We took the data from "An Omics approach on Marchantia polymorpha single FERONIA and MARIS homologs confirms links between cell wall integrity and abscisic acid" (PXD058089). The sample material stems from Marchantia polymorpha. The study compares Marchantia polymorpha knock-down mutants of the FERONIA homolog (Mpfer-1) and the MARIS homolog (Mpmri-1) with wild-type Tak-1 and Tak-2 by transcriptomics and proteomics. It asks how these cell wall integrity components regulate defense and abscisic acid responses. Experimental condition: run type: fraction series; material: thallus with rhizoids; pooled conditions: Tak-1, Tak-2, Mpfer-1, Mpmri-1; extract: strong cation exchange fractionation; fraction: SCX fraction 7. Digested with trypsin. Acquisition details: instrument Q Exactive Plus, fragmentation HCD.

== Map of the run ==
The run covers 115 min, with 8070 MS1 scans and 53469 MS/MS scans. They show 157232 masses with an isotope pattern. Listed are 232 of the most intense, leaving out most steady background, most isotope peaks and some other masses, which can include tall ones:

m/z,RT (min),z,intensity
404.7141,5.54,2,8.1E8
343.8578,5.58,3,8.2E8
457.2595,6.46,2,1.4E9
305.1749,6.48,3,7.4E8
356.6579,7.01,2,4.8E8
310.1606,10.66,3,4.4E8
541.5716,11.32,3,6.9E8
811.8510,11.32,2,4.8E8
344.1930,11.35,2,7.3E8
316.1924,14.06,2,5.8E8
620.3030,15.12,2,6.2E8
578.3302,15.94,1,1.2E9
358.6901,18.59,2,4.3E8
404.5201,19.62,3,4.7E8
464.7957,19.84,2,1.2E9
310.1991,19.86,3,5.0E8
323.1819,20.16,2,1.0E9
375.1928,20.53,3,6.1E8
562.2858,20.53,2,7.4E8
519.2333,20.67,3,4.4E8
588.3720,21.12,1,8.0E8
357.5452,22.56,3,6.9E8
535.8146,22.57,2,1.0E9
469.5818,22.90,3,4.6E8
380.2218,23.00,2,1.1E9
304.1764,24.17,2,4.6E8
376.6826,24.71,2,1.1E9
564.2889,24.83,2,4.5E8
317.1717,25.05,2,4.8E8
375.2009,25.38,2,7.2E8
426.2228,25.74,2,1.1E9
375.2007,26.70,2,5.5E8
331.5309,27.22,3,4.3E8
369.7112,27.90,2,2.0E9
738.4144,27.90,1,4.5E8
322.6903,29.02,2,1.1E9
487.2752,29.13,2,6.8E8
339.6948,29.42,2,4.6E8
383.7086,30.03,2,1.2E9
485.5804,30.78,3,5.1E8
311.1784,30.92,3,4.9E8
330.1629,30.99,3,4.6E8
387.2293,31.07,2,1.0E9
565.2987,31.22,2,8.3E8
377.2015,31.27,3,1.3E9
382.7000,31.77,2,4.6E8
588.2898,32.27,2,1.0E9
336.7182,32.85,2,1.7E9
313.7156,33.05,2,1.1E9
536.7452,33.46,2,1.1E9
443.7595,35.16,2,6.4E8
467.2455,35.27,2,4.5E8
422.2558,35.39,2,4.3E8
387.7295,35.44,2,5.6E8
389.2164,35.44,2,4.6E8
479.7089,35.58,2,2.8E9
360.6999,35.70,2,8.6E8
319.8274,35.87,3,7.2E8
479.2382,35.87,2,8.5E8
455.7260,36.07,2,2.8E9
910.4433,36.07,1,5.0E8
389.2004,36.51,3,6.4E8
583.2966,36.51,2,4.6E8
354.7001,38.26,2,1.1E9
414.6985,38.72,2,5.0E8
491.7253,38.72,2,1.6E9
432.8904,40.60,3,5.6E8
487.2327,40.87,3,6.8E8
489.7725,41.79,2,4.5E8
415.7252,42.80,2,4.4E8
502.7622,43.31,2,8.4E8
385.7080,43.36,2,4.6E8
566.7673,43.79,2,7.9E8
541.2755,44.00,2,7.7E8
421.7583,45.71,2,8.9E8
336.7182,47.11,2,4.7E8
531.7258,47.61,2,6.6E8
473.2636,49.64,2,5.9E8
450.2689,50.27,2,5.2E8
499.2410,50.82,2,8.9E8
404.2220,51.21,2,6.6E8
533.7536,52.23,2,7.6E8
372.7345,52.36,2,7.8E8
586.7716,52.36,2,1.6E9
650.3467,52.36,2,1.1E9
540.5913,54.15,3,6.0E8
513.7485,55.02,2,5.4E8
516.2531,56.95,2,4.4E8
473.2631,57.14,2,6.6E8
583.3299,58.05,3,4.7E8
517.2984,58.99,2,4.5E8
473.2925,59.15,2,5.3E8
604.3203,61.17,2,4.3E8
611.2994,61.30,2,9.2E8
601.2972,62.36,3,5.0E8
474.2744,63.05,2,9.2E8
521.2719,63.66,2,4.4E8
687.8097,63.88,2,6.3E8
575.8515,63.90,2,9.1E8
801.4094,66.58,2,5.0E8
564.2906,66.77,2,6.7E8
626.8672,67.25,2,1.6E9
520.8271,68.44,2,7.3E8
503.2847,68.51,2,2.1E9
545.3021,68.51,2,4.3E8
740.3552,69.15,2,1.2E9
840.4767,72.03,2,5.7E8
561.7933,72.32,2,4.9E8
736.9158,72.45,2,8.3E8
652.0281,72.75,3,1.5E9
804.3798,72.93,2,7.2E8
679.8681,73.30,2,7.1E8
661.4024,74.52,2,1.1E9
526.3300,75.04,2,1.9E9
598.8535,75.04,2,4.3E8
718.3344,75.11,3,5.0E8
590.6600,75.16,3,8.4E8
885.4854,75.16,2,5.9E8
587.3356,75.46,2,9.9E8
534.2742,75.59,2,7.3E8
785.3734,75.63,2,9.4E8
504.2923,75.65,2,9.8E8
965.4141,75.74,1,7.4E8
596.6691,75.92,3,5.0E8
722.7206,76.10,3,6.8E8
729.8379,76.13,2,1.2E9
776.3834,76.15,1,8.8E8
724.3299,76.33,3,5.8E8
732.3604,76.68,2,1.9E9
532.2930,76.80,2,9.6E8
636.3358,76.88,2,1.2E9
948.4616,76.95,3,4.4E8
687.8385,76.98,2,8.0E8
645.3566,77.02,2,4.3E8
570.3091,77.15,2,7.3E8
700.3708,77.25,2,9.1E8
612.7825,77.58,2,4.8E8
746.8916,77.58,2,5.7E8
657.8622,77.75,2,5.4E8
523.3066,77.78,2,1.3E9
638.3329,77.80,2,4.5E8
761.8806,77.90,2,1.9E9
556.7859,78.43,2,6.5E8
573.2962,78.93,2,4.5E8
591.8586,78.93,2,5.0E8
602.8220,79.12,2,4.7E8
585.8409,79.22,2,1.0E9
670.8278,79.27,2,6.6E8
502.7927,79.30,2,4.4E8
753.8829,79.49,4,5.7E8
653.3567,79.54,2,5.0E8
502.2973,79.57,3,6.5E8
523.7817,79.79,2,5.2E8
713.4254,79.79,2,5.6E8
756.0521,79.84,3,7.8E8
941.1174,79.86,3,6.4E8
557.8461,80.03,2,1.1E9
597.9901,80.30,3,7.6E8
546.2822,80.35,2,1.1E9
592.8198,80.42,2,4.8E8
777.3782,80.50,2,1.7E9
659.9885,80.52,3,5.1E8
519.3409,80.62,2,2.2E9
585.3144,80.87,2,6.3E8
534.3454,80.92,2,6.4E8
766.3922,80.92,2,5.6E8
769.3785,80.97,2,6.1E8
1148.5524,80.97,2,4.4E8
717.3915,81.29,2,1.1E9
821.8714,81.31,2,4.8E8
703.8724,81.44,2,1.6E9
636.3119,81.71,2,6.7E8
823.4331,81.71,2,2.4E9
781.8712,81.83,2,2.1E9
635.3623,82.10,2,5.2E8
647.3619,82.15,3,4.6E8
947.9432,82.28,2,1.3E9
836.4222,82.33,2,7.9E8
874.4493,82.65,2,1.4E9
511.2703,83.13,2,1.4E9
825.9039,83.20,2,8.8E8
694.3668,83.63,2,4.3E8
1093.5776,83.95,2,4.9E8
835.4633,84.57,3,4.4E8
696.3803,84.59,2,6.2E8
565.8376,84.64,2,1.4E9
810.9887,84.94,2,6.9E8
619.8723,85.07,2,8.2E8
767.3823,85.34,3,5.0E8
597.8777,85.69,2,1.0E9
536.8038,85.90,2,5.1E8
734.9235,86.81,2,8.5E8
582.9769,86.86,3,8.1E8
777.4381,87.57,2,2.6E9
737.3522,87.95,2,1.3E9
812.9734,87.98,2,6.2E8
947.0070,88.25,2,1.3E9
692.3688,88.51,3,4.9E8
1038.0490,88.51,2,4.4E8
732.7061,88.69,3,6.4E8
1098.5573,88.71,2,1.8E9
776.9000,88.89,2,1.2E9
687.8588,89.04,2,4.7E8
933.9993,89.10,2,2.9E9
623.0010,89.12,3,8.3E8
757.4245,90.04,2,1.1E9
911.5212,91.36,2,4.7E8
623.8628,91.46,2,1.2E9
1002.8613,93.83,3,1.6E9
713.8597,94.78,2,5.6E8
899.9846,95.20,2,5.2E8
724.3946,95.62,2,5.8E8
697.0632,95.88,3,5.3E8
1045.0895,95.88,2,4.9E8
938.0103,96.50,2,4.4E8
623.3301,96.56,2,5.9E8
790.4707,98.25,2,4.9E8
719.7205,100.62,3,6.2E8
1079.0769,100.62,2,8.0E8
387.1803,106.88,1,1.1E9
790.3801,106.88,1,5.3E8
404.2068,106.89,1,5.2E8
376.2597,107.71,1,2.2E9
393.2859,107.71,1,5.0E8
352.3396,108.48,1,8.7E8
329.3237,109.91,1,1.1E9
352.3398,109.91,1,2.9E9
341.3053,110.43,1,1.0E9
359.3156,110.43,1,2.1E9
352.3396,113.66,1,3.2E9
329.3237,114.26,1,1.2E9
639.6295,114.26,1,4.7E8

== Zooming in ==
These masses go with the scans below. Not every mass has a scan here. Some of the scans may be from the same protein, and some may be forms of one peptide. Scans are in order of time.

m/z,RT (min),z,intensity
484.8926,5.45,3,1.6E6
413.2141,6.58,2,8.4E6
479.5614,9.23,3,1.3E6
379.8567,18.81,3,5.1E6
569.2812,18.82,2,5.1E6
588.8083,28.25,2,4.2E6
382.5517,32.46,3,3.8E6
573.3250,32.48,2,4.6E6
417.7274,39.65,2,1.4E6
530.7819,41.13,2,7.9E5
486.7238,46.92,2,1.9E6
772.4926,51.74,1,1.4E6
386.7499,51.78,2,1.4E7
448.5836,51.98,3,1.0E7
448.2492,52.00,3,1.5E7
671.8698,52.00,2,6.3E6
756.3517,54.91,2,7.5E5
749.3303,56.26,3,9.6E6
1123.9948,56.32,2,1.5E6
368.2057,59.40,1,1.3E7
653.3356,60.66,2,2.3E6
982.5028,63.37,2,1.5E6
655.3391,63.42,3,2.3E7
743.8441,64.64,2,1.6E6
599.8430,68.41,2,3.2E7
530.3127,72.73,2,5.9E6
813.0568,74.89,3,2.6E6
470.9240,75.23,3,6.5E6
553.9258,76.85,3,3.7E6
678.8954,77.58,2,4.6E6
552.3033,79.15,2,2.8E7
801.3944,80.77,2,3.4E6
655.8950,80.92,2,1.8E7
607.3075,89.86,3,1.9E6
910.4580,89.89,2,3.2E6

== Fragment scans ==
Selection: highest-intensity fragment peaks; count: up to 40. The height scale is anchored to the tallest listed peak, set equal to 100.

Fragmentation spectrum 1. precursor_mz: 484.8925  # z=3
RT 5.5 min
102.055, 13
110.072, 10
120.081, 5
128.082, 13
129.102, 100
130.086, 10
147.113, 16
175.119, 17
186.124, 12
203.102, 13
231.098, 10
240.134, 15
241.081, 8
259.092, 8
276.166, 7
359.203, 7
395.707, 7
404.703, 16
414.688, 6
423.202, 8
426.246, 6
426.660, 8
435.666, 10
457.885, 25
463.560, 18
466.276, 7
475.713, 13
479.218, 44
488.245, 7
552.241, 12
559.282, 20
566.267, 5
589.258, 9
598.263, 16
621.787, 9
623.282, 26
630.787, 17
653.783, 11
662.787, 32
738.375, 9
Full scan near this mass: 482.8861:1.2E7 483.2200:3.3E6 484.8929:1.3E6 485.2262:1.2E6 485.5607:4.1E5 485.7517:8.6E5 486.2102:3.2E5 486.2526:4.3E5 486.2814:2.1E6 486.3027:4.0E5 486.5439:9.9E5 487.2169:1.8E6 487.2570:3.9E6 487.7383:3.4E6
Proposed peptide: KEEEEGKAEM[+15.9949]TR
Probability correct: 0.99
Source protein: Potassium channel tetramerisation-type BTB domain-containing protein (AXG93_3818s1110, A0A176VI80)
Fragment annotation:
mz,ion
175.12,y1
276.17,y2
423.20,y3
552.24,y4
623.28,y5
404.70,y7(2+)
598.26,y10(2+)
662.79,y11(2+)
589.26,b10(2+)
359.20,y3-CH4SO
203.10,y3-H2O(2+)
488.25,y4-CH4SO
559.28,y5-CH4SO
566.27,y10-CH4SO(2+)
630.79,y11-CH4SO(2+)
653.78,y11-H2O(2+)
240.13,b2-H2O
463.56,parent-CH4SO(3+)
479.22,parent-NH3(3+)
102.06,Imm-E

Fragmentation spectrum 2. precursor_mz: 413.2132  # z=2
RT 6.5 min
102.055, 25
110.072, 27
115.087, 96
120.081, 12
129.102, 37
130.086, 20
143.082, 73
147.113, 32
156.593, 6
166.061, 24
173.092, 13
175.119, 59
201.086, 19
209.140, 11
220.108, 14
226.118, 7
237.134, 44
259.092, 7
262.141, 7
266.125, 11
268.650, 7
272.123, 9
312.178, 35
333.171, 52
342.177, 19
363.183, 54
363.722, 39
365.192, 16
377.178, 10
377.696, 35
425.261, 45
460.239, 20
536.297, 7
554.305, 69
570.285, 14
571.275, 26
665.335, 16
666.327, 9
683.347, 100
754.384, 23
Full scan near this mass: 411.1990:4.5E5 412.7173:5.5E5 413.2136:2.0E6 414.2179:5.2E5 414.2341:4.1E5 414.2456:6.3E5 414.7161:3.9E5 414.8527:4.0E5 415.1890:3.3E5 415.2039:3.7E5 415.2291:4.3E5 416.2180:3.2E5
Proposed peptide: AAEELHR
Probability correct: 0.99
Source protein: Phenylalanine ammonia-lyase (Mp_1g10150, A0AAF6ANI9)
Fragment annotation:
mz,ion
175.12,y1
312.18,y2
425.26,y3
554.31,y4
683.35,y5
342.18,y5(2+)
754.38,y6
377.70,y6(2+)
143.08,b2
272.12,b3
536.30,y4-H2O
268.65,y4-H2O(2+)
665.34,y5-H2O
666.33,y5-NH3
333.17,y5-H2O(2+)
115.09,a2
173.09,AE-CO internal
201.09,AE internal
259.09,EE internal
102.06,Imm-E
110.07,Imm-H

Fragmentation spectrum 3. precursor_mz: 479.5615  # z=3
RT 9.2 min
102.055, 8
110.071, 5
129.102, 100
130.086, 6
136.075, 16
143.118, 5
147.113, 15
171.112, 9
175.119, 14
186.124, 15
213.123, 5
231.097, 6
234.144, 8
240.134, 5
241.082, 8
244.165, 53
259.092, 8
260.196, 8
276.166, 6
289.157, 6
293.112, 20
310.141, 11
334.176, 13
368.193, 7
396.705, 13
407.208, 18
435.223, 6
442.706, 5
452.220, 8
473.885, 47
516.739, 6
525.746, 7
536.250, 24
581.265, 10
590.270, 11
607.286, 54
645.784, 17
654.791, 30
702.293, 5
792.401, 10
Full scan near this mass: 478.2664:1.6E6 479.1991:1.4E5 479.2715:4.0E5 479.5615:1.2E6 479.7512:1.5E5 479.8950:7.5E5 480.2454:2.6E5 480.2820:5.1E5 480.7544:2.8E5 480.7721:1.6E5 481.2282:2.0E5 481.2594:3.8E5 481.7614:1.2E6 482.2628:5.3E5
Compared with scan 1, this peptide measures about 15.99 Da lighter. The peaks in common include that scan's y1 and y2. Shifted by that mass, divided by the ion's charge: scan 1's b10(2+) to 581.27, y3 to 407.21, y4 to 536.25, y5 to 607.29, y7(2+) to 396.71.
Proposed peptide: KEEEEGKAEMTR
Probability correct: 0.99
Source protein: Potassium channel tetramerisation-type BTB domain-containing protein (AXG93_3818s1110, A0A176VI80)
Fragment annotation:
mz,ion
175.12,y1
276.17,y2
407.21,y3
536.25,y4
607.29,y5
368.19,y6(2+)
792.40,y7
396.71,y7(2+)
525.75,y9(2+)
590.27,y10(2+)
654.79,y11(2+)
702.29,b6
581.27,b10(2+)
452.22,y8-H2O(2+)
516.74,y9-H2O(2+)
645.78,y11-H2O(2+)
240.13,b2-H2O
442.71,b8-NH3(2+)
473.89,parent-NH3(3+)
186.12,GK internal
231.10,EE-CO internal
241.08,EE-H2O internal
259.09,EE internal
102.06,Imm-E

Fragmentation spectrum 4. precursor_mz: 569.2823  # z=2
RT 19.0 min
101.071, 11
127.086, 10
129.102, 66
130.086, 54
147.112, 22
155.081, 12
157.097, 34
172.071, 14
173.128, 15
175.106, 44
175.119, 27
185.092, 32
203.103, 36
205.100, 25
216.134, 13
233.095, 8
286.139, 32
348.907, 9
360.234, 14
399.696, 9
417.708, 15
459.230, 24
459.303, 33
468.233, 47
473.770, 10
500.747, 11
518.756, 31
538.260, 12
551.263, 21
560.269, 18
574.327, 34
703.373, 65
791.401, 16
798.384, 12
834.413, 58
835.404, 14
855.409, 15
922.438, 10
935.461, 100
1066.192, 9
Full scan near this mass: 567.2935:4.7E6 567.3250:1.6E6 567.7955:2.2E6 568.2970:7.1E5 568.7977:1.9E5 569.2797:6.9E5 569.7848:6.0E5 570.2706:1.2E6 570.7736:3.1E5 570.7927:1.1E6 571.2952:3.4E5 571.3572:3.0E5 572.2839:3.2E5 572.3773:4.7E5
Proposed peptide: TTTMEDVGKR
Probability correct: 0.99
Source protein: VHS domain-containing protein (AXG93_3005s1230, A0A176WLE0)
Fragment annotation:
mz,ion
175.12,y1
360.23,y3
459.30,y4
574.33,y5
703.37,y6
834.41,y7
417.71,y7(2+)
935.46,y8
468.23,y8(2+)
518.76,y9(2+)
203.10,b2
459.23,y8-H2O(2+)
185.09,b2-H2O
286.14,b3-H2O
175.11,a2
560.27,parent-H2O(2+)
129.10,VG-CO internal
157.10,VG internal
205.10,TM-CO internal
233.10,TM internal

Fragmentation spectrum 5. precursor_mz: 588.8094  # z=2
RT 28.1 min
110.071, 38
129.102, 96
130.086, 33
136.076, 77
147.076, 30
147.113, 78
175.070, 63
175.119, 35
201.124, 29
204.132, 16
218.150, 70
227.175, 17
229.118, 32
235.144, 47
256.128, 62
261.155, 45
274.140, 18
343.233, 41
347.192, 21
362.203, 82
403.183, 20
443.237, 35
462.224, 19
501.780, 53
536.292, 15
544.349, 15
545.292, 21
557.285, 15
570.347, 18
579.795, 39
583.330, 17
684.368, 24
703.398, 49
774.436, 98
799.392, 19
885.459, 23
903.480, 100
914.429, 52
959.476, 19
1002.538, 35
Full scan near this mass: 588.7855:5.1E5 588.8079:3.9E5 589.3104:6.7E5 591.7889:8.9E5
Proposed peptide: SSVEALKDEAK
Probability correct: 0.99
Source protein: Peroxidase (AXG93_4698s1150, A0A176VKJ0)
Fragment annotation:
mz,ion
147.11,y1
218.15,y2
347.19,y3
462.22,y4
703.40,y6
774.44,y7
903.48,y8
1002.54,y9
501.78,y9(2+)
545.29,y10(2+)
175.07,b2
274.14,b3
403.18,b4
959.48,b9
129.10,y1-H2O
130.09,y1-NH3
201.12,y2-NH3
885.46,y8-H2O
443.24,y8-H2O(2+)
536.29,y10-H2O(2+)
256.13,b3-H2O
147.08,a2
229.12,VE internal

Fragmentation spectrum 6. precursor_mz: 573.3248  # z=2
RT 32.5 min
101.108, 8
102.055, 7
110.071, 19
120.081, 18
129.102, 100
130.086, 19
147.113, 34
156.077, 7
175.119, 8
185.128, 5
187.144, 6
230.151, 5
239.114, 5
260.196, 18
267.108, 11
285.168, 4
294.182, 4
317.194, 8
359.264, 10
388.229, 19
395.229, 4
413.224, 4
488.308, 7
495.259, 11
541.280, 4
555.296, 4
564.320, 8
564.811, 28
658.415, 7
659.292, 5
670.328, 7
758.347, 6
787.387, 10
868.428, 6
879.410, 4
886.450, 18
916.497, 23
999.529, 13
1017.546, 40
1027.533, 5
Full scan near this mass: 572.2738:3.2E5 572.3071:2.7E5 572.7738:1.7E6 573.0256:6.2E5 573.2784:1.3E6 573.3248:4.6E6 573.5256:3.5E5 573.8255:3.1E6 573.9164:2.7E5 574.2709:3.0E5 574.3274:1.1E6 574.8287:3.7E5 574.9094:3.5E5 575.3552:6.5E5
Proposed peptide: KTEEAVEVLK
Probability correct: 0.99
Source protein: Phenylalanine ammonia-lyase (Mp_1g10150, A0AAF6ANI9)
Fragment annotation:
mz,ion
147.11,y1
260.20,y2
359.26,y3
488.31,y4
658.42,y6
916.50,y8
1017.55,y9
230.15,b2
787.39,b7
886.45,b8
999.53,b9
129.10,y1-H2O
130.09,y1-NH3
101.11,a1
564.32,parent-H2O(2+)
564.81,parent-NH3(2+)
102.06,Imm-E

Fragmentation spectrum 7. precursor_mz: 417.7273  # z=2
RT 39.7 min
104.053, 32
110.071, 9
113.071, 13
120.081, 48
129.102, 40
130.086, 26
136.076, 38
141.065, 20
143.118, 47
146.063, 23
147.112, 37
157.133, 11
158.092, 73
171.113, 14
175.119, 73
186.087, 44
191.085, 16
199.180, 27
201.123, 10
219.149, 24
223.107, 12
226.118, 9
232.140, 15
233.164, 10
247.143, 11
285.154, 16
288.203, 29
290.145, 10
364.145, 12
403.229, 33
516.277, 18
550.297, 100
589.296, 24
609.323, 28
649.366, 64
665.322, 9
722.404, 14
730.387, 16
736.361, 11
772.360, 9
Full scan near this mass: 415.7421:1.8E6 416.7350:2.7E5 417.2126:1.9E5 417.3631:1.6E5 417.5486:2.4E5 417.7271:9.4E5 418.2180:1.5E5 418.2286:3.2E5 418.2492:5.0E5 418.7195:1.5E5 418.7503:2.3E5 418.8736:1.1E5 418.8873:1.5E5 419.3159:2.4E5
Proposed peptide: NAVFIDR
Probability correct: 0.99
Source protein: Potassium channel tetramerisation-type BTB domain-containing protein (AXG93_3818s1110, A0A176VI80)
Fragment annotation:
mz,ion
175.12,y1
290.15,y2
403.23,y3
550.30,y4
649.37,y5
186.09,b2
285.15,b3
158.09,a2
143.12,AV-CO internal
171.11,AV internal
219.15,VF-CO internal
247.14,VF internal
120.08,Imm-F

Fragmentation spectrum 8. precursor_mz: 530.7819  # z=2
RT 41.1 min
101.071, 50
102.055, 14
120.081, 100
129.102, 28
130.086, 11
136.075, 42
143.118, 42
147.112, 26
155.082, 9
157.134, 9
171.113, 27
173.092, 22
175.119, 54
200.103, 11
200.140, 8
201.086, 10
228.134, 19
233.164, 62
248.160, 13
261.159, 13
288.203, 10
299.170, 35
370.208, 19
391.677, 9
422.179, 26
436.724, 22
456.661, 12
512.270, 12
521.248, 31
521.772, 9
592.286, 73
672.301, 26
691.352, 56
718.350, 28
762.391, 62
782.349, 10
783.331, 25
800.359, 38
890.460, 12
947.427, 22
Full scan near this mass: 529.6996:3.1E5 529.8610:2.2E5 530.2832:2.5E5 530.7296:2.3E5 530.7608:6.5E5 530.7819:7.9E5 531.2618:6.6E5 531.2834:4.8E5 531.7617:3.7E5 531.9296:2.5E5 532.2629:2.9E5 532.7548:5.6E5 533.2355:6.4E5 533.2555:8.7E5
Proposed peptide: GLQAVAVSC[+57.0215]R
Probability correct: 0.99
Source protein: F-box domain-containing protein (AXG93_4666s1130, A0A176W3Q1)
Fragment annotation:
mz,ion
175.12,y1
422.18,y3
521.25,y4
592.29,y5
691.35,y6
762.39,y7
171.11,b2
299.17,b3
370.21,b4
436.72,y8-H2O(2+)
143.12,a2
521.77,parent-H2O(2+)
200.10,QA internal
101.07,Imm-Q
Likely co-fragmented peptide: LFQC[+57.0215]TYTK (2+, m/z 530.76): y1 147.11, y2 248.16, b2 261.16, y4 512.27, y5 672.30, y6 800.36, y7 947.43

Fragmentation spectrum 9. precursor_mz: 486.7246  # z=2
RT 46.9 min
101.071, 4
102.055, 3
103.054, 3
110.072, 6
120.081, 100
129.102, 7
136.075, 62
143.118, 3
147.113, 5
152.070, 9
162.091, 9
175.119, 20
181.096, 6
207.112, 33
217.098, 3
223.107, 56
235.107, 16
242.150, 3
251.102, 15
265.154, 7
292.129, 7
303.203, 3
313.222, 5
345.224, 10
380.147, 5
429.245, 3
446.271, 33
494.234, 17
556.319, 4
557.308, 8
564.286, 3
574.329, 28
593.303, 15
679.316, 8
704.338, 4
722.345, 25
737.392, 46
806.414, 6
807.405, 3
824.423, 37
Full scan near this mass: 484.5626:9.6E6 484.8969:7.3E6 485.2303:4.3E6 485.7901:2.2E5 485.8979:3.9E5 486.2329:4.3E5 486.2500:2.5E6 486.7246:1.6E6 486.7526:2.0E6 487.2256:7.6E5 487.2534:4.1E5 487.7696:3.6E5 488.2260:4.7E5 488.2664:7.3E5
Proposed peptide: SYEVGFDR
Probability correct: 0.99
Source protein: Acyl-[acyl-carrier-protein] hydrolase (AXG93_203s1100, A0A176VLY6)
Fragment annotation:
mz,ion
175.12,y1
494.23,y4
593.30,y5
722.35,y6
251.10,b2
380.15,b3
704.34,y6-H2O
223.11,a2
102.06,Imm-E
120.08,Imm-F
136.08,Imm-Y

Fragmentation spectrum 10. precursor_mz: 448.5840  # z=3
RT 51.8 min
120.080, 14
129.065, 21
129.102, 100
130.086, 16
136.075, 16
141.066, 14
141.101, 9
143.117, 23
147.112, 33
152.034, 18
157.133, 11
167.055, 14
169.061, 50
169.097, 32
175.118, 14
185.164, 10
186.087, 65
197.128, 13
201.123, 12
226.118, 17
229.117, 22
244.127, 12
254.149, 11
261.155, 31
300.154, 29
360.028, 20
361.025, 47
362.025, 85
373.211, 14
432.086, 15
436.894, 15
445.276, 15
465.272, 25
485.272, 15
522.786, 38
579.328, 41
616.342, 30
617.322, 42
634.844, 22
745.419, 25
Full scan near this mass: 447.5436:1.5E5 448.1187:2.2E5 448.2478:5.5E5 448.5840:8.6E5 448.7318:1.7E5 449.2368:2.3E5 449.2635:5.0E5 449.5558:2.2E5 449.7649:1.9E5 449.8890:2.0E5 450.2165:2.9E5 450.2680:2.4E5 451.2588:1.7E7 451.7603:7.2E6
Proposed peptide: GQLDALKGDALNK at M+1
Probability correct: 0.99
Source protein: VHS domain-containing protein (AXG93_3005s1230, A0A176WLE0)
Fragment annotation:
mz,ion
147.11,y1
261.16,y2
445.28,y4
617.32,y6
745.42,y7
373.21,y7(2+)
465.27,y9(2+)
522.79,y10(2+)
579.33,y11(2+)
186.09,b2
129.10,y1-H2O
130.09,y1-NH3
244.13,y2-NH3
634.84,y12-NH3(2+)
169.06,b2-NH3
201.12,LD-CO internal
229.12,LD internal
300.15,LDA internal

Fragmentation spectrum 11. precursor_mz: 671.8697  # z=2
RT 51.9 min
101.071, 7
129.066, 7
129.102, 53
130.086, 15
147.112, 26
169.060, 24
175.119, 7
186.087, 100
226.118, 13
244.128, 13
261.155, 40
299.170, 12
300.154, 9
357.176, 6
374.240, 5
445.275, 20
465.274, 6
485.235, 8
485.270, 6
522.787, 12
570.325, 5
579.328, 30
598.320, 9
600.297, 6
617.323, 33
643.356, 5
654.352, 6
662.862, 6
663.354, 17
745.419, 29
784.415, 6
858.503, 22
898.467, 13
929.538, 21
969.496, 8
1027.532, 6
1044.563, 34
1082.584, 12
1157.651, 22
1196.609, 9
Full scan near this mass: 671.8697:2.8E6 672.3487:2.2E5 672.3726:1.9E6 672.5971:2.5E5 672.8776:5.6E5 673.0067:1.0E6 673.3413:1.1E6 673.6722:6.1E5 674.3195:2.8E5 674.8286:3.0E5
Proposed peptide: GQLDALKGDALNK
Probability correct: 0.99
Source protein: VHS domain-containing protein (AXG93_3005s1230, A0A176WLE0)
Fragment annotation:
mz,ion
147.11,y1
261.16,y2
374.24,y3
445.28,y4
617.32,y6
745.42,y7
858.50,y8
929.54,y9
465.27,y9(2+)
1044.56,y10
522.79,y10(2+)
1157.65,y11
579.33,y11(2+)
643.36,y12(2+)
186.09,b2
299.17,b3
485.24,b5
598.32,b6
898.47,b9
969.50,b10
1082.58,b11
129.10,y1-H2O
130.09,y1-NH3
244.13,y2-NH3
600.30,y6-NH3
1027.53,y10-NH3
570.33,y11-H2O(2+)
169.06,b2-NH3
662.86,parent-H2O(2+)
663.35,parent-NH3(2+)
300.15,LDA internal
357.18,QLD internal
101.07,Imm-Q

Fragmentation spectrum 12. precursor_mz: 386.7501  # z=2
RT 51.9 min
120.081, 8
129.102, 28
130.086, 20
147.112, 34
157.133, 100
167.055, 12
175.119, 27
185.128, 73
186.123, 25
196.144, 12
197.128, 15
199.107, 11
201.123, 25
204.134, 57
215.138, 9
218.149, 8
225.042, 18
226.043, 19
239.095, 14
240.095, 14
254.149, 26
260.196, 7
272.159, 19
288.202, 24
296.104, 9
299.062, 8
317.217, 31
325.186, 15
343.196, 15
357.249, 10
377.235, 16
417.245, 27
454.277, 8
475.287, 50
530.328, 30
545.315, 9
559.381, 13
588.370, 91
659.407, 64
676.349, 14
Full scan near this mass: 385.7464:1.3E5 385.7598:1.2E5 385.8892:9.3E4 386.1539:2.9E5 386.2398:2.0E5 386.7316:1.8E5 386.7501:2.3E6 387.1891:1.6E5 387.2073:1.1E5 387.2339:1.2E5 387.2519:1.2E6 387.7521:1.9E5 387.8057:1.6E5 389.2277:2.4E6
Proposed peptide: LALSAIGK
Probability correct: 0.90
Source protein: Phenylalanine ammonia-lyase (Mp_1g10150, A0AAF6ANI9)
Fragment annotation:
mz,ion
147.11,y1
204.13,y2
317.22,y3
475.29,y5
588.37,y6
659.41,y7
185.13,b2
129.10,y1-H2O
130.09,y1-NH3
186.12,y2-H2O
157.13,a2
201.12,LS internal
254.15,ALS-H2O internal
272.16,ALS internal
343.20,ALSA internal

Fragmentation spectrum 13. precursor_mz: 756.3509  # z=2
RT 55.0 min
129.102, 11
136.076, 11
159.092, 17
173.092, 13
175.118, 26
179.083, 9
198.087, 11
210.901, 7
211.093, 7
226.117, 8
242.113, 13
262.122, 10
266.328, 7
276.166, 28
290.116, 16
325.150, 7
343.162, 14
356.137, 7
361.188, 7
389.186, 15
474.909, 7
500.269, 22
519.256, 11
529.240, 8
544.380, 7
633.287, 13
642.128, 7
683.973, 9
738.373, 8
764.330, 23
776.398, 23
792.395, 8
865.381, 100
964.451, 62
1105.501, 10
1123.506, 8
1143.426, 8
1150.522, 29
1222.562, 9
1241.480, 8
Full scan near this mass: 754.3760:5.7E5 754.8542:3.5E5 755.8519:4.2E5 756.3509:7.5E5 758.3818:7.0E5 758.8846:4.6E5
Proposed peptide: ATSTWVTMNQDTR at M+1
Probability correct: 0.99
Source protein: Acyl-[acyl-carrier-protein] hydrolase (AXG93_203s1100, A0A176VLY6)
Fragment annotation:
mz,ion
175.12,y1
276.17,y2
519.26,y4
633.29,y5
764.33,y6
865.38,y7
964.45,y8
1150.52,y9
173.09,b2
242.11,b3-H2O
343.16,b4-H2O
529.24,b5-H2O
159.09,Imm-W

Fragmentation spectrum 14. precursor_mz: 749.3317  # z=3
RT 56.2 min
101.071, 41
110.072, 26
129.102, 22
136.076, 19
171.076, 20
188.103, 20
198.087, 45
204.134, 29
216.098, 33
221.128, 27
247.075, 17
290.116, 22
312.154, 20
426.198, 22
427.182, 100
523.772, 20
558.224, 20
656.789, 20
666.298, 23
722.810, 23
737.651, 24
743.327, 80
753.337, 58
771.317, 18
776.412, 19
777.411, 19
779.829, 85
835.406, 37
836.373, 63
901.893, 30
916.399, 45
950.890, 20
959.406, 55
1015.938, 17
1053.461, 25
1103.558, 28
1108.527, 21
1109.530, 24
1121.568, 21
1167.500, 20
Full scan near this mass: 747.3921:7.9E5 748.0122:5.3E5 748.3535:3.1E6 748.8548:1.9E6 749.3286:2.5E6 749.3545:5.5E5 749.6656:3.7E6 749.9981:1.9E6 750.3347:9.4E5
Proposed peptide: QSIDMINNYNHYSGSSSGSGK
Probability correct: 0.99
Source protein: VHS domain-containing protein (AXG93_3005s1230, A0A176WLE0)
Fragment annotation:
mz,ion
204.13,y2
666.30,y8
753.34,y9
916.40,y10
1053.46,y11
1167.50,y12
722.81,y14(2+)
779.83,y15(2+)
836.37,y16(2+)
901.89,y17(2+)
959.41,y18(2+)
1015.94,y19(2+)
216.10,b2
129.10,y1-H2O
771.32,y15-NH3(2+)
950.89,y18-NH3(2+)
198.09,b2-H2O
312.15,b3-NH3
426.20,b4-H2O
427.18,b4-NH3
558.22,b5-NH3
656.79,b11-H2O(2+)
101.07,a1
188.10,a2
743.33,parent-H2O(3+)
247.08,DM internal
110.07,Imm-H
136.08,Imm-Y

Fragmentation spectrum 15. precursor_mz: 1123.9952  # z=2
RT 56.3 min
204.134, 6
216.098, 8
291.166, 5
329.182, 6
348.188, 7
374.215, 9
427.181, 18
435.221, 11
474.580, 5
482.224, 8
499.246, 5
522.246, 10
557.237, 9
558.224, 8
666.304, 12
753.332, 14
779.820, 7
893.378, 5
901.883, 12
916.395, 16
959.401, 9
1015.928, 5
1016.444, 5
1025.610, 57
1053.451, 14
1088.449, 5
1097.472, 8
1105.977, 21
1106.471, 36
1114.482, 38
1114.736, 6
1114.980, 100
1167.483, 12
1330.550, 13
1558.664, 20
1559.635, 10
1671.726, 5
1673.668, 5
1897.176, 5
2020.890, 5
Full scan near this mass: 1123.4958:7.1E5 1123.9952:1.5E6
Proposed peptide: QSIDMINNYNHYSGSSSGSGK at M+1
Probability correct: 0.99
Source protein: VHS domain-containing protein (AXG93_3005s1230, A0A176WLE0)
Fragment annotation:
mz,ion
204.13,y2
291.17,y3
348.19,y4
435.22,y5
522.25,y6
666.30,y8
753.33,y9
916.40,y10
1053.45,y11
1167.48,y12
1330.55,y13
1558.66,y15
779.82,y15(2+)
1671.73,y16
901.88,y17(2+)
959.40,y18(2+)
1015.93,y19(2+)
216.10,b2
329.18,b3
893.38,y17-NH3(2+)
427.18,b4-NH3
557.24,b5-H2O
558.22,b5-NH3
1114.48,parent-H2O(2+)
1114.98,parent-NH3(2+)

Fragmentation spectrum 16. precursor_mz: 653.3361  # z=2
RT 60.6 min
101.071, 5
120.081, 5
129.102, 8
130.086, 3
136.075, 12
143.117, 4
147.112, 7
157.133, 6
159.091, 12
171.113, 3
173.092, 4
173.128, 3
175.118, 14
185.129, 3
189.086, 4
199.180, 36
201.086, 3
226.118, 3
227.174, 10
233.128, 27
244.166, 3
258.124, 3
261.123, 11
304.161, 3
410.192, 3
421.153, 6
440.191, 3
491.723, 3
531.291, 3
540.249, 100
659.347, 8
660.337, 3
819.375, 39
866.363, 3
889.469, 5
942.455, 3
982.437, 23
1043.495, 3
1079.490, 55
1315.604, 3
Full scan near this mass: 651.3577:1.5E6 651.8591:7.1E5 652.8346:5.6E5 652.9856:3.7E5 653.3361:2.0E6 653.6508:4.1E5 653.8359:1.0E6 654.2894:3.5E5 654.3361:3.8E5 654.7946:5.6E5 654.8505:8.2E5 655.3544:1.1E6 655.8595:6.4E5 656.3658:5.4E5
Proposed peptide: LIPYC[+57.0215]QNLER
Probability correct: 0.99
Source protein: F-box domain-containing protein (AXG93_4666s1130, A0A176W3Q1)
Fragment annotation:
mz,ion
175.12,y1
304.16,y2
531.29,y4
659.35,y5
819.38,y6
410.19,y6(2+)
982.44,y7
491.72,y7(2+)
1079.49,y8
540.25,y8(2+)
227.17,b2
199.18,a2
233.13,PY-CO internal
261.12,PY internal
421.15,PYC[+57.0215] internal
101.07,Imm-Q
136.08,Imm-Y

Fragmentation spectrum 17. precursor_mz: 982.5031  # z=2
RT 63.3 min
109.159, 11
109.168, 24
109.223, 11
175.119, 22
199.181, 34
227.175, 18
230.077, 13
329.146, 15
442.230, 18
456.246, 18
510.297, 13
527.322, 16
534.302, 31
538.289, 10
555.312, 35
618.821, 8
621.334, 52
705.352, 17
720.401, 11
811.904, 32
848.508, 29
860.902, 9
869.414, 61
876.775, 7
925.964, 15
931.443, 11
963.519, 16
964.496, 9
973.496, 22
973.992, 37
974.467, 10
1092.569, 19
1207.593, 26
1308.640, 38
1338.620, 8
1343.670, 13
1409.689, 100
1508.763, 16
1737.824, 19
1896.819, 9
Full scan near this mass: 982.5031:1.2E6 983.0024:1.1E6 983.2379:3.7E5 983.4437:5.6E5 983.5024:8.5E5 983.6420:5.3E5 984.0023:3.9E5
Proposed peptide: LIDNVTTDEDKVSPVYR
Probability correct: 0.99
Source protein: VHS domain-containing protein (AXG93_3005s1230, A0A176WLE0)
Fragment annotation:
mz,ion
175.12,y1
534.30,y4
621.33,y5
720.40,y6
848.51,y7
963.52,y8
1092.57,y9
1207.59,y10
1308.64,y11
1409.69,y12
705.35,y12(2+)
1508.76,y13
811.90,y14(2+)
1737.82,y15
869.41,y15(2+)
925.96,y16(2+)
227.18,b2
456.25,b4
555.31,b5
1343.67,b12
860.90,y15-NH3(2+)
538.29,b5-NH3
199.18,a2
527.32,a5
973.50,parent-H2O(2+)
973.99,parent-NH3(2+)
230.08,DN internal
329.15,DNV internal
442.23,IDNV internal

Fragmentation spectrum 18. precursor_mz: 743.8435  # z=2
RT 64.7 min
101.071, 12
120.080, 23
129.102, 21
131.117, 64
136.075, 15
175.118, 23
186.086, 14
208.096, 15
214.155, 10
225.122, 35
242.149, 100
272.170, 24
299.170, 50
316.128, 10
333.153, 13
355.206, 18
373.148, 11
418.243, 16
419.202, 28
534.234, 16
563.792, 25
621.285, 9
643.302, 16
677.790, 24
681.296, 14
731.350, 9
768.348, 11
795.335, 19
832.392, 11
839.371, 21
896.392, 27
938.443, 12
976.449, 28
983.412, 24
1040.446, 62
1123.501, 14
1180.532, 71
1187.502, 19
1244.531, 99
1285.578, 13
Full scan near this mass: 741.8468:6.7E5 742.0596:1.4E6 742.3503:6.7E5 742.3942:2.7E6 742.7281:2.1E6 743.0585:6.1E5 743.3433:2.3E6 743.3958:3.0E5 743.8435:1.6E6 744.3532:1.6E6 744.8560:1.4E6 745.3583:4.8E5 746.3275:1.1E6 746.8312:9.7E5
Proposed peptide: IQGFGSTNFDM[+15.9949]PR at M+1
Probability correct: 0.99
Source protein: VHS domain-containing protein (AXG93_3005s1230, A0A176WLE0)
Fragment annotation:
mz,ion
175.12,y1
272.17,y2
419.20,y3
534.23,y4
681.30,y5
795.34,y6
896.39,y7
983.41,y8
1040.45,y9
1187.50,y10
1244.53,y11
242.15,b2
299.17,b3
355.21,y3-CH4SO
832.39,y7-CH4SO
976.45,y9-CH4SO
1180.53,y11-CH4SO
677.79,y12-H2O(2+)
225.12,b2-NH3
214.16,a2
186.09,QG internal
333.15,QGF internal
101.07,Imm-Q
120.08,Imm-F

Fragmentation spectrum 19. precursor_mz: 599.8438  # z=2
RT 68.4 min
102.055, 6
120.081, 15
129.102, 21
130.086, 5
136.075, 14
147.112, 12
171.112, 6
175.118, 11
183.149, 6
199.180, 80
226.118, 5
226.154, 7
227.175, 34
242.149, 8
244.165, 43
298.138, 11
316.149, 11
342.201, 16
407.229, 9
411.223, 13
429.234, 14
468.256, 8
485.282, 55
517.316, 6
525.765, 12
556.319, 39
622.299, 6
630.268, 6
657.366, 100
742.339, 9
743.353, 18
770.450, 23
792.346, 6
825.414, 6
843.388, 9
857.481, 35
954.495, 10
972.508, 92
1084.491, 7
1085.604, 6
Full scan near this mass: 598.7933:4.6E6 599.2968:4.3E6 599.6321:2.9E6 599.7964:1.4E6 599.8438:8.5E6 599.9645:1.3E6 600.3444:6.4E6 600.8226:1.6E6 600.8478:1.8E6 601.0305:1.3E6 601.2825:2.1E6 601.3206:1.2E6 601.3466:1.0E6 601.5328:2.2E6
Proposed peptide: LLDSLTAPGGVR
Probability correct: 0.99
Source protein: VHS domain-containing protein (AXG93_3005s1230, A0A176WLE0)
Fragment annotation:
mz,ion
175.12,y1
485.28,y5
556.32,y6
657.37,y7
770.45,y8
857.48,y9
972.51,y10
227.18,b2
342.20,b3
429.23,b4
468.26,y5-NH3
954.50,y10-H2O
411.22,b4-H2O
199.18,a2
226.12,APG internal
298.14,LDS-H2O internal
316.15,LDS internal
Likely co-fragmented peptide: AKDEGELPLTGYYDPK (3+, m/z 599.30): y1 147.11, y2 244.17, b6 630.27, y6 742.34, b7 743.35, y7 843.39

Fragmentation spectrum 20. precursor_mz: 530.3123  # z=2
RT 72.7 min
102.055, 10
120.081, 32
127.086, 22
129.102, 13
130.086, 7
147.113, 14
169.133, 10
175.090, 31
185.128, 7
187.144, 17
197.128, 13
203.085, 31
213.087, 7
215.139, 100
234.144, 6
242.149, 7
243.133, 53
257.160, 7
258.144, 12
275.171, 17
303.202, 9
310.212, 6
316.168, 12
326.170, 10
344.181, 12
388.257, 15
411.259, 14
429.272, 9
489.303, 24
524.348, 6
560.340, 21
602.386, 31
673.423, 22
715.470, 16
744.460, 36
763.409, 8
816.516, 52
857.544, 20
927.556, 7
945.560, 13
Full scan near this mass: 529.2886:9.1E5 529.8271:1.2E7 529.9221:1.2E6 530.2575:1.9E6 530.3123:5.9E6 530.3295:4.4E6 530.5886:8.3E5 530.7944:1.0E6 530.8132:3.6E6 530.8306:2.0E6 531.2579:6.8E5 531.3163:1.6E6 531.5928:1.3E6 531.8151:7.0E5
Proposed peptide: AMIALGTVGVK
Probability correct: 0.90
Source protein: Peroxidase (AXG93_4698s1150, A0A176VKJ0)
Fragment annotation:
mz,ion
147.11,y1
303.20,y3
560.34,y6
673.42,y7
744.46,y8
857.54,y9
429.27,y9(2+)
203.09,b2
316.17,b3
129.10,y1-H2O
130.09,y1-NH3
175.09,a2
242.15,ALG internal
258.14,GTV internal
Likely co-fragmented peptide: LETLLTLQK (2+, m/z 529.83): b2 243.13, y2 275.17, b3 344.18, y3 388.26, y4 489.30, y5 602.39, y6 715.47, y7 816.52, y8 945.56

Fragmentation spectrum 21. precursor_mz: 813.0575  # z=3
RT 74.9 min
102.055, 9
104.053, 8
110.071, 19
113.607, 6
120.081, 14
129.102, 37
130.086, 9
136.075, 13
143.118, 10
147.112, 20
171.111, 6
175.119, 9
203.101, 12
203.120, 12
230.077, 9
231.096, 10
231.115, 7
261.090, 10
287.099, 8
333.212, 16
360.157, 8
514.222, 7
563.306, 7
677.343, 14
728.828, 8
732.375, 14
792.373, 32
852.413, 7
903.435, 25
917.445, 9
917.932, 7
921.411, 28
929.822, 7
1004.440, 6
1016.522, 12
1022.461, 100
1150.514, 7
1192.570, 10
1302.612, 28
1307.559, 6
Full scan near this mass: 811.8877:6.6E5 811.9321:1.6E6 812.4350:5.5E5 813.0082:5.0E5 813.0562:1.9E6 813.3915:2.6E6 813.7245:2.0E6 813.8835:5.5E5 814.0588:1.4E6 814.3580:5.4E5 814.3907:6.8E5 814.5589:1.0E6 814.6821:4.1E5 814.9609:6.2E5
Proposed peptide: KVMEMLGGGLNDGITEDNTESVK
Probability correct: 0.99
Source protein: VHS domain-containing protein (AXG93_3005s1230, A0A176WLE0)
Fragment annotation:
mz,ion
147.11,y1
333.21,y3
563.31,y5
677.34,y6
792.37,y7
921.41,y8
1022.46,y9
1192.57,y11
732.38,b6
903.44,b9
1016.52,b10
1302.61,b13
129.10,y1-H2O
130.09,y1-NH3
1004.44,y9-H2O
143.12,LG-CO internal
171.11,LG internal
203.10,TE-CO internal
203.12,VM-CO internal
230.08,ND internal
231.10,TE internal
231.12,VM internal
261.09,ME internal
287.10,NDG internal
360.16,VME internal
102.06,Imm-E
104.05,Imm-M

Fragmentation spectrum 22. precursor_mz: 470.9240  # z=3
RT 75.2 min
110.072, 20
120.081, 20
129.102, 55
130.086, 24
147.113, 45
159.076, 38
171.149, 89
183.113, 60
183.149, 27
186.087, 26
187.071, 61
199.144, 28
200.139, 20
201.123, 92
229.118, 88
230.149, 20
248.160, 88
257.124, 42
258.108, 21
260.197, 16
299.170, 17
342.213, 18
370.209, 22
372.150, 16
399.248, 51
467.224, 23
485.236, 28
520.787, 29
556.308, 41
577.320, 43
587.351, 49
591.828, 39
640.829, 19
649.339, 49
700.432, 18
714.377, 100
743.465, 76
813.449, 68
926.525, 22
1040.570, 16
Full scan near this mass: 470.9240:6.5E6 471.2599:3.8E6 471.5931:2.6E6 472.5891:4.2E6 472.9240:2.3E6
Proposed peptide: LDAANLVHSIETK
Probability correct: 0.99
Source protein: VHS domain-containing protein (AXG93_3005s1230, A0A176WLE0)
Fragment annotation:
mz,ion
147.11,y1
248.16,y2
577.32,y5
714.38,y6
813.45,y7
926.53,y8
1040.57,y9
520.79,y9(2+)
556.31,y10(2+)
591.83,y11(2+)
649.34,y12(2+)
229.12,b2
485.24,b5
129.10,y1-H2O
130.09,y1-NH3
230.15,y2-H2O
640.83,y12-NH3(2+)
467.22,b5-H2O
201.12,a2
159.08,DA-CO internal
186.09,AN internal
187.07,DA internal
257.12,AAN internal
258.11,DAA internal
299.17,ANL internal
370.21,AANL internal
372.15,DAAN internal
110.07,Imm-H

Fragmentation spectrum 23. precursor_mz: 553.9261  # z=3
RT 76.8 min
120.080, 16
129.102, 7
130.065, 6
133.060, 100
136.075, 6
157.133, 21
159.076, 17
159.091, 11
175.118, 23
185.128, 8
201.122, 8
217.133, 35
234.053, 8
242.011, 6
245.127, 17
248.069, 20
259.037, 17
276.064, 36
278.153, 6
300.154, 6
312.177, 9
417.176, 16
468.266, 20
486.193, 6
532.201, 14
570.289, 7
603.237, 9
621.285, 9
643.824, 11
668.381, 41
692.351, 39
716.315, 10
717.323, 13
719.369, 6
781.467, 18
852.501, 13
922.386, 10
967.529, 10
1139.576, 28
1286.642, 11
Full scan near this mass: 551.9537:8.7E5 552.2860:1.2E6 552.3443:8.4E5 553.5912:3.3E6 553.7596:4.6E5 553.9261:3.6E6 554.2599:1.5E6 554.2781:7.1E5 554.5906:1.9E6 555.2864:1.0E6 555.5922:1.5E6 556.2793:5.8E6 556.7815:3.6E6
Proposed peptide: DC[+57.0215]PFGDDALLSGVHR at M+1
Probability correct: 0.99
Source protein: F-box domain-containing protein (AXG93_4666s1130, A0A176W3Q1)
Fragment annotation:
mz,ion
175.12,y1
312.18,y2
468.27,y4
278.15,y5(2+)
668.38,y6
781.47,y7
852.50,y8
967.53,y9
1139.58,y11
570.29,y11(2+)
1286.64,y12
643.82,y12(2+)
692.35,y13(2+)
276.06,b2
248.07,a2
157.13,AL-CO internal
185.13,AL internal
201.12,LS internal
217.13,PF-CO internal
245.13,PF internal
300.15,DAL internal
417.18,PFGD internal
532.20,PFGDD internal
603.24,PFGDDA internal
120.08,Imm-F

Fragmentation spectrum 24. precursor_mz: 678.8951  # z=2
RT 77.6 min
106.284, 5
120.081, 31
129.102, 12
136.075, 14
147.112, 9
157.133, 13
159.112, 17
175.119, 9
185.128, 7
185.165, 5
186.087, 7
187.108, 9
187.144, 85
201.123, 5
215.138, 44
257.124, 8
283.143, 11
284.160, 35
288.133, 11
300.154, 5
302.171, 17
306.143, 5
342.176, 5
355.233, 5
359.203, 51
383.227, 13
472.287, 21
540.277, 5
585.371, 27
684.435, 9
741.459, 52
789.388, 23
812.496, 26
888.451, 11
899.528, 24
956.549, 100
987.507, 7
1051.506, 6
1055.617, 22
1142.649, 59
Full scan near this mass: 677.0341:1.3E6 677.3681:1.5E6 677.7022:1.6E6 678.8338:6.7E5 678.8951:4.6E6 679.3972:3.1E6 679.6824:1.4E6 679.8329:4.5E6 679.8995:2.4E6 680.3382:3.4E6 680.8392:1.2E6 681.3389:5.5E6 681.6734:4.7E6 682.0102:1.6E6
Proposed peptide: TLSVGSAGVLLPSR
Probability correct: 0.99
Source protein: Phenylalanine ammonia-lyase (Mp_1g10150, A0AAF6ANI9)
Fragment annotation:
mz,ion
175.12,y1
359.20,y3
472.29,y4
585.37,y5
684.44,y6
741.46,y7
812.50,y8
899.53,y9
956.55,y10
1055.62,y11
1142.65,y12
215.14,b2
302.17,b3
342.18,y3-NH3
284.16,b3-H2O
383.23,b4-H2O
187.14,a2
159.11,SV-CO internal
187.11,SV internal
201.12,LS internal

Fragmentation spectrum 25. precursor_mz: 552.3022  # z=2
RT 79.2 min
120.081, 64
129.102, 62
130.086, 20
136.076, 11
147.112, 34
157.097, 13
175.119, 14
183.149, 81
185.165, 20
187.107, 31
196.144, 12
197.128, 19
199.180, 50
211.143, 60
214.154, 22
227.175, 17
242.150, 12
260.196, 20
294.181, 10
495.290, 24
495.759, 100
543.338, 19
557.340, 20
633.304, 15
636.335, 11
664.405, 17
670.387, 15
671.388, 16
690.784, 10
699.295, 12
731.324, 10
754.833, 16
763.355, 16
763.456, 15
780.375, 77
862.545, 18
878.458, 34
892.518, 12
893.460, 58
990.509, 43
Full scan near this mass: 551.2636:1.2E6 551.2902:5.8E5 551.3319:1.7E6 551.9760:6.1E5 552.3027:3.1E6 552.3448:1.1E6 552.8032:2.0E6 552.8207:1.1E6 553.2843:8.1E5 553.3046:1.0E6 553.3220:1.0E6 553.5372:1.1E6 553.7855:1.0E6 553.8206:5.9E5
Proposed peptide: IPLFEDELK
Probability correct: 0.99
Source protein: Phenylalanine ammonia-lyase (Mp_1g10150, A0AAF6ANI9)
Fragment annotation:
mz,ion
147.11,y1
260.20,y2
633.30,y5
780.38,y6
893.46,y7
990.51,y8
495.76,y8(2+)
211.14,b2
129.10,y1-H2O
130.09,y1-NH3
763.36,y6-NH3
183.15,a2
731.32,PLFEDE internal
120.08,Imm-F

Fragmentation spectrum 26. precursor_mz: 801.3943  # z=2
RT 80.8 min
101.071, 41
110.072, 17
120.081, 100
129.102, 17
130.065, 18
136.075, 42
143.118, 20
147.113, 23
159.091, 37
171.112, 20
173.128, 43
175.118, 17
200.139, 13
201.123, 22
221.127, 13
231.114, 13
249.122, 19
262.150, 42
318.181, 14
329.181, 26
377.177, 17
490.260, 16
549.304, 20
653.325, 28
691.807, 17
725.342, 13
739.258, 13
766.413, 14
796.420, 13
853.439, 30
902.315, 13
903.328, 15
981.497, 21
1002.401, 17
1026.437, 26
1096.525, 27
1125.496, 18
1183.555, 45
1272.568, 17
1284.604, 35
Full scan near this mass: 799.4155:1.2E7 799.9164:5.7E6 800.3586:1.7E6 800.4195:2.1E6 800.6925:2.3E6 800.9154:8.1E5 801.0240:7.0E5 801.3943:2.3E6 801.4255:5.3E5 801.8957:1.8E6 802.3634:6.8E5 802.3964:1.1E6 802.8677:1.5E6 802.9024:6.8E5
Proposed peptide: GLFTSDQSLYLDSR
Probability correct: 0.99
Source protein: Peroxidase (AXG93_4698s1150, A0A176VKJ0)
Fragment annotation:
mz,ion
175.12,y1
262.15,y2
377.18,y3
490.26,y4
653.33,y5
766.41,y6
853.44,y7
981.50,y8
1096.53,y9
1183.56,y10
1284.60,y11
171.11,b2
318.18,b3
143.12,a2
173.13,SL-CO internal
201.12,SL internal
221.13,FT-CO internal
231.11,FT-H2O internal
249.12,FT internal
329.18,QSL internal
101.07,Imm-Q
120.08,Imm-F
136.08,Imm-Y

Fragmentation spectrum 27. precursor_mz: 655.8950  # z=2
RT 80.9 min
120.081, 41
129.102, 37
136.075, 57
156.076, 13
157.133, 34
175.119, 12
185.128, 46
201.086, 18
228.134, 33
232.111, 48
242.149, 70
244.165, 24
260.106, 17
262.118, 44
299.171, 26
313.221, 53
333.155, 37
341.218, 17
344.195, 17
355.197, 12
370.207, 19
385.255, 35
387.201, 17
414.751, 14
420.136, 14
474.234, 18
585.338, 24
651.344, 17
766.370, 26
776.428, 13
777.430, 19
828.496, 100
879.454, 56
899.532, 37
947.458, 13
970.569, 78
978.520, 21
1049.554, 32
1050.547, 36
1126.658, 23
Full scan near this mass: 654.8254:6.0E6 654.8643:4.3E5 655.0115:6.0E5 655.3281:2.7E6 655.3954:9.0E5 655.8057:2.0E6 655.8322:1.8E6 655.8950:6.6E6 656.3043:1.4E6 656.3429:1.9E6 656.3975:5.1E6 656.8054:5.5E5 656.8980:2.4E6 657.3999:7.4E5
Proposed peptide: LAGVAAPFVLQPK
Probability correct: 0.99
Source protein: Phenylalanine ammonia-lyase (Mp_1g10150, A0AAF6ANI9)
Fragment annotation:
mz,ion
244.17,y2
828.50,y7
414.75,y7(2+)
899.53,y8
970.57,y9
1126.66,y11
185.13,b2
242.15,b3
341.22,b4
129.10,y1-H2O
355.20,y3-NH3
157.13,a2
313.22,a4
228.13,AGV internal
299.17,AGVA internal
344.20,PFV internal
387.20,AAPF internal
585.34,PFVLQ internal
120.08,Imm-F
Likely co-fragmented peptide: FNAVLDIYEAR (2+, m/z 655.84): y1 175.12, b2 262.12, b3 333.16, y5 651.34, y6 766.37, y7 879.45, y8 978.52, y9 1049.55

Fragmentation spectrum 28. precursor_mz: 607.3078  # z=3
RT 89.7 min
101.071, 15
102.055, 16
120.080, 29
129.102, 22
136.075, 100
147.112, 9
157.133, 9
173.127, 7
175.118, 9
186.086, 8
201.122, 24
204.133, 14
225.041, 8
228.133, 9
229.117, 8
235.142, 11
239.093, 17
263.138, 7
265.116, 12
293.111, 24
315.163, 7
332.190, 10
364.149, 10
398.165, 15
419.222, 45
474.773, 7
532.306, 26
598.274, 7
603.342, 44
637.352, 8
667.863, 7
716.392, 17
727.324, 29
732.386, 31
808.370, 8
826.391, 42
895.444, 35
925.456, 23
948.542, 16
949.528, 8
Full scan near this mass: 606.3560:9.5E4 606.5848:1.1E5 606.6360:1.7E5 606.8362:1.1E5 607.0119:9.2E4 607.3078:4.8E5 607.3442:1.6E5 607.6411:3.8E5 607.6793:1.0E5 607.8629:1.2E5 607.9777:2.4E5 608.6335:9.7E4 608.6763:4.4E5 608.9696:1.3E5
Proposed peptide: SPGQDIEVVYEAISQGK
Probability correct: 0.99
Source protein: Phenylalanine ammonia-lyase (Mp_1g10150, A0AAF6ANI9)
Fragment annotation:
mz,ion
147.11,y1
204.13,y2
332.19,y3
419.22,y4
532.31,y5
603.34,y6
732.39,y7
895.44,y8
598.27,b6
727.32,b7
826.39,b8
925.46,b9
129.10,y1-H2O
315.16,y3-NH3
808.37,b8-H2O
173.13,IS-CO internal
186.09,GQ internal
201.12,IS internal
229.12,DI internal
235.14,VY-CO internal
263.14,VY internal
265.12,YE-CO internal
293.11,YE internal
364.15,YEA internal
398.17,PGQD internal
101.07,Imm-Q
102.06,Imm-E
136.08,Imm-Y

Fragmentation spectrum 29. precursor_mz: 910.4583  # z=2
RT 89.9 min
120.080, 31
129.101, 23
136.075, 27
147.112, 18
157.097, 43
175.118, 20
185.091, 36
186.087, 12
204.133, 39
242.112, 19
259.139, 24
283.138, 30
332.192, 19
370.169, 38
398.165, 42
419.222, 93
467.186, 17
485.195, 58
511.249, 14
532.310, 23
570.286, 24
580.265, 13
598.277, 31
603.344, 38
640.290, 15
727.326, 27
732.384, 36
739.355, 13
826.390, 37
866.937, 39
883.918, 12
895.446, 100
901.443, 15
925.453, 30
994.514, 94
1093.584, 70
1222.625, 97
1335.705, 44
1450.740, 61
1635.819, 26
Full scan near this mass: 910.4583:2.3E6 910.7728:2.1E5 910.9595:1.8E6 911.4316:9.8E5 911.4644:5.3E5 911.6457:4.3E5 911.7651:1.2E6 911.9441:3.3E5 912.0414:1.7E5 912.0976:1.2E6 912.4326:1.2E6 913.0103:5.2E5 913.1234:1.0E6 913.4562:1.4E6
Same neutral mass as scan 28, in a different charge state and at about the same time. The peaks in common include that scan's y1, y2, y3, y4, y5, y6, y7 and y8.
Proposed peptide: SPGQDIEVVYEAISQGK
Probability correct: 0.99
Source protein: Phenylalanine ammonia-lyase (Mp_1g10150, A0AAF6ANI9)
Fragment annotation:
mz,ion
147.11,y1
204.13,y2
332.19,y3
419.22,y4
532.31,y5
603.34,y6
732.38,y7
895.45,y8
994.51,y9
1093.58,y10
1222.63,y11
1335.71,y12
1450.74,y13
1635.82,y15
866.94,y16(2+)
185.09,b2
242.11,b3
370.17,b4
485.20,b5
598.28,b6
727.33,b7
826.39,b8
925.45,b9
129.10,y1-H2O
467.19,b5-H2O
580.27,b6-H2O
157.10,a2
570.29,a6
901.44,parent-H2O(2+)
186.09,GQ internal
283.14,PGQ internal
398.17,PGQD internal
511.25,PGQDI internal
640.29,PGQDIE internal
136.08,Imm-Y

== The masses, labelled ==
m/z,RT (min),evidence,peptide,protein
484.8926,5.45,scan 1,KEEEEGKAEM[+15.9949]TR,Potassium channel tetramerisation-type BTB domain-containing protein (A0A176VI80)
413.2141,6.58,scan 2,AAEELHR,Phenylalanine ammonia-lyase (A0AAF6ANI9)
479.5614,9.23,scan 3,KEEEEGKAEMTR,Potassium channel tetramerisation-type BTB domain-containing protein (A0A176VI80)
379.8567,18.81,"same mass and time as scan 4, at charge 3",TTTMEDVGKR,VHS domain-containing protein (A0A176WLE0)
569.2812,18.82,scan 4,TTTMEDVGKR,VHS domain-containing protein (A0A176WLE0)
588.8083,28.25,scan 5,SSVEALKDEAK,Peroxidase (A0A176VKJ0)
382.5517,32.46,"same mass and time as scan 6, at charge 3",KTEEAVEVLK,Phenylalanine ammonia-lyase (A0AAF6ANI9)
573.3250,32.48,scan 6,KTEEAVEVLK,Phenylalanine ammonia-lyase (A0AAF6ANI9)
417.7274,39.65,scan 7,NAVFIDR,Potassium channel tetramerisation-type BTB domain-containing protein (A0A176VI80)
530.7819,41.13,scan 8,GLQAVAVSC[+57.0215]R,F-box domain-containing protein (A0A176W3Q1)
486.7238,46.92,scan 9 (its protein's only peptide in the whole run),SYEVGFDR,Acyl-[acyl-carrier-protein] hydrolase (A0A176VLY6) (rests on one peptide)
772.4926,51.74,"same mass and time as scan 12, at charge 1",LALSAIGK,Phenylalanine ammonia-lyase (A0AAF6ANI9)
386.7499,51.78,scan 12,LALSAIGK,Phenylalanine ammonia-lyase (A0AAF6ANI9)
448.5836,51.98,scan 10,GQLDALKGDALNK at M+1,VHS domain-containing protein (A0A176WLE0)
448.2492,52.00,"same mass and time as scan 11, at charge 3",GQLDALKGDALNK,VHS domain-containing protein (A0A176WLE0)
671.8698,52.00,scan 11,GQLDALKGDALNK,VHS domain-containing protein (A0A176WLE0)
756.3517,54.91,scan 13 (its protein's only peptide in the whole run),ATSTWVTMNQDTR at M+1,Acyl-[acyl-carrier-protein] hydrolase (A0A176VLY6) (rests on one peptide)
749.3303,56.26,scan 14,QSIDMINNYNHYSGSSSGSGK,VHS domain-containing protein (A0A176WLE0)
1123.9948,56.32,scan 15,QSIDMINNYNHYSGSSSGSGK at M+1,VHS domain-containing protein (A0A176WLE0)
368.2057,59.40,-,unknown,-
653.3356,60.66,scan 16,LIPYC[+57.0215]QNLER,F-box domain-containing protein (A0A176W3Q1)
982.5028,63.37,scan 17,LIDNVTTDEDKVSPVYR,VHS domain-containing protein (A0A176WLE0)
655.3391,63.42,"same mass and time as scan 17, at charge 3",LIDNVTTDEDKVSPVYR,VHS domain-containing protein (A0A176WLE0)
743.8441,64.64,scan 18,IQGFGSTNFDM[+15.9949]PR at M+1,VHS domain-containing protein (A0A176WLE0)
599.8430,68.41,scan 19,LLDSLTAPGGVR,VHS domain-containing protein (A0A176WLE0)
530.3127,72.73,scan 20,AMIALGTVGVK,Peroxidase (A0A176VKJ0)
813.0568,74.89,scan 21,KVMEMLGGGLNDGITEDNTESVK,VHS domain-containing protein (A0A176WLE0)
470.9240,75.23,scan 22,LDAANLVHSIETK,VHS domain-containing protein (A0A176WLE0)
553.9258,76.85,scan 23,DC[+57.0215]PFGDDALLSGVHR at M+1,F-box domain-containing protein (A0A176W3Q1)
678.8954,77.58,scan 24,TLSVGSAGVLLPSR,Phenylalanine ammonia-lyase (A0AAF6ANI9)
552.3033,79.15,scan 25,IPLFEDELK,Phenylalanine ammonia-lyase (A0AAF6ANI9)
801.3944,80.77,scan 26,GLFTSDQSLYLDSR,Peroxidase (A0A176VKJ0)
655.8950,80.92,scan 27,LAGVAAPFVLQPK,Phenylalanine ammonia-lyase (A0AAF6ANI9)
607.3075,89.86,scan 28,SPGQDIEVVYEAISQGK,Phenylalanine ammonia-lyase (A0AAF6ANI9)
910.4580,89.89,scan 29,SPGQDIEVVYEAISQGK,Phenylalanine ammonia-lyase (A0AAF6ANI9)

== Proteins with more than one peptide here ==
- Scans 1, 3 and 7: 2 peptides of Potassium channel tetramerisation-type BTB domain-containing protein (AXG93_3818s1110, A0A176VI80). These scans cover residues 91-97 and 148-159 of its 306 residues.
- Scans 2, 6, 12, 24, 25, 27, 28 and 29: 7 peptides of Phenylalanine ammonia-lyase (Mp_1g10150, A0AAF6ANI9). These scans cover residues 247-259, 339-345, 420-427, 506-515, 553-566, 626-634 and 687-703 of its 722 residues.
- Scans 4, 10, 11, 14, 15, 17, 18, 19, 21 and 22: 8 peptides of VHS domain-containing protein (AXG93_3005s1230, A0A176WLE0). These scans cover residues 16-32, 104-116, 136-158, 179-199, 273-284, 302-314 and 374-396 of its 727 residues.
- Scans 5, 20 and 26: 3 peptides of Peroxidase (AXG93_4698s1150, A0A176VKJ0). These scans cover residues 263-276, 279-289 and 297-307 of its 321 residues.
- Scans 8, 16 and 23: 3 peptides of F-box domain-containing protein (AXG93_4666s1130, A0A176W3Q1). These scans cover residues 527-536, 547-556 and 703-717 of its 789 residues.
- Scans 9 and 13: 2 peptides of Acyl-[acyl-carrier-protein] hydrolase (AXG93_203s1100, A0A176VLY6). These scans cover residues 178-185 and 278-290 of its 481 residues.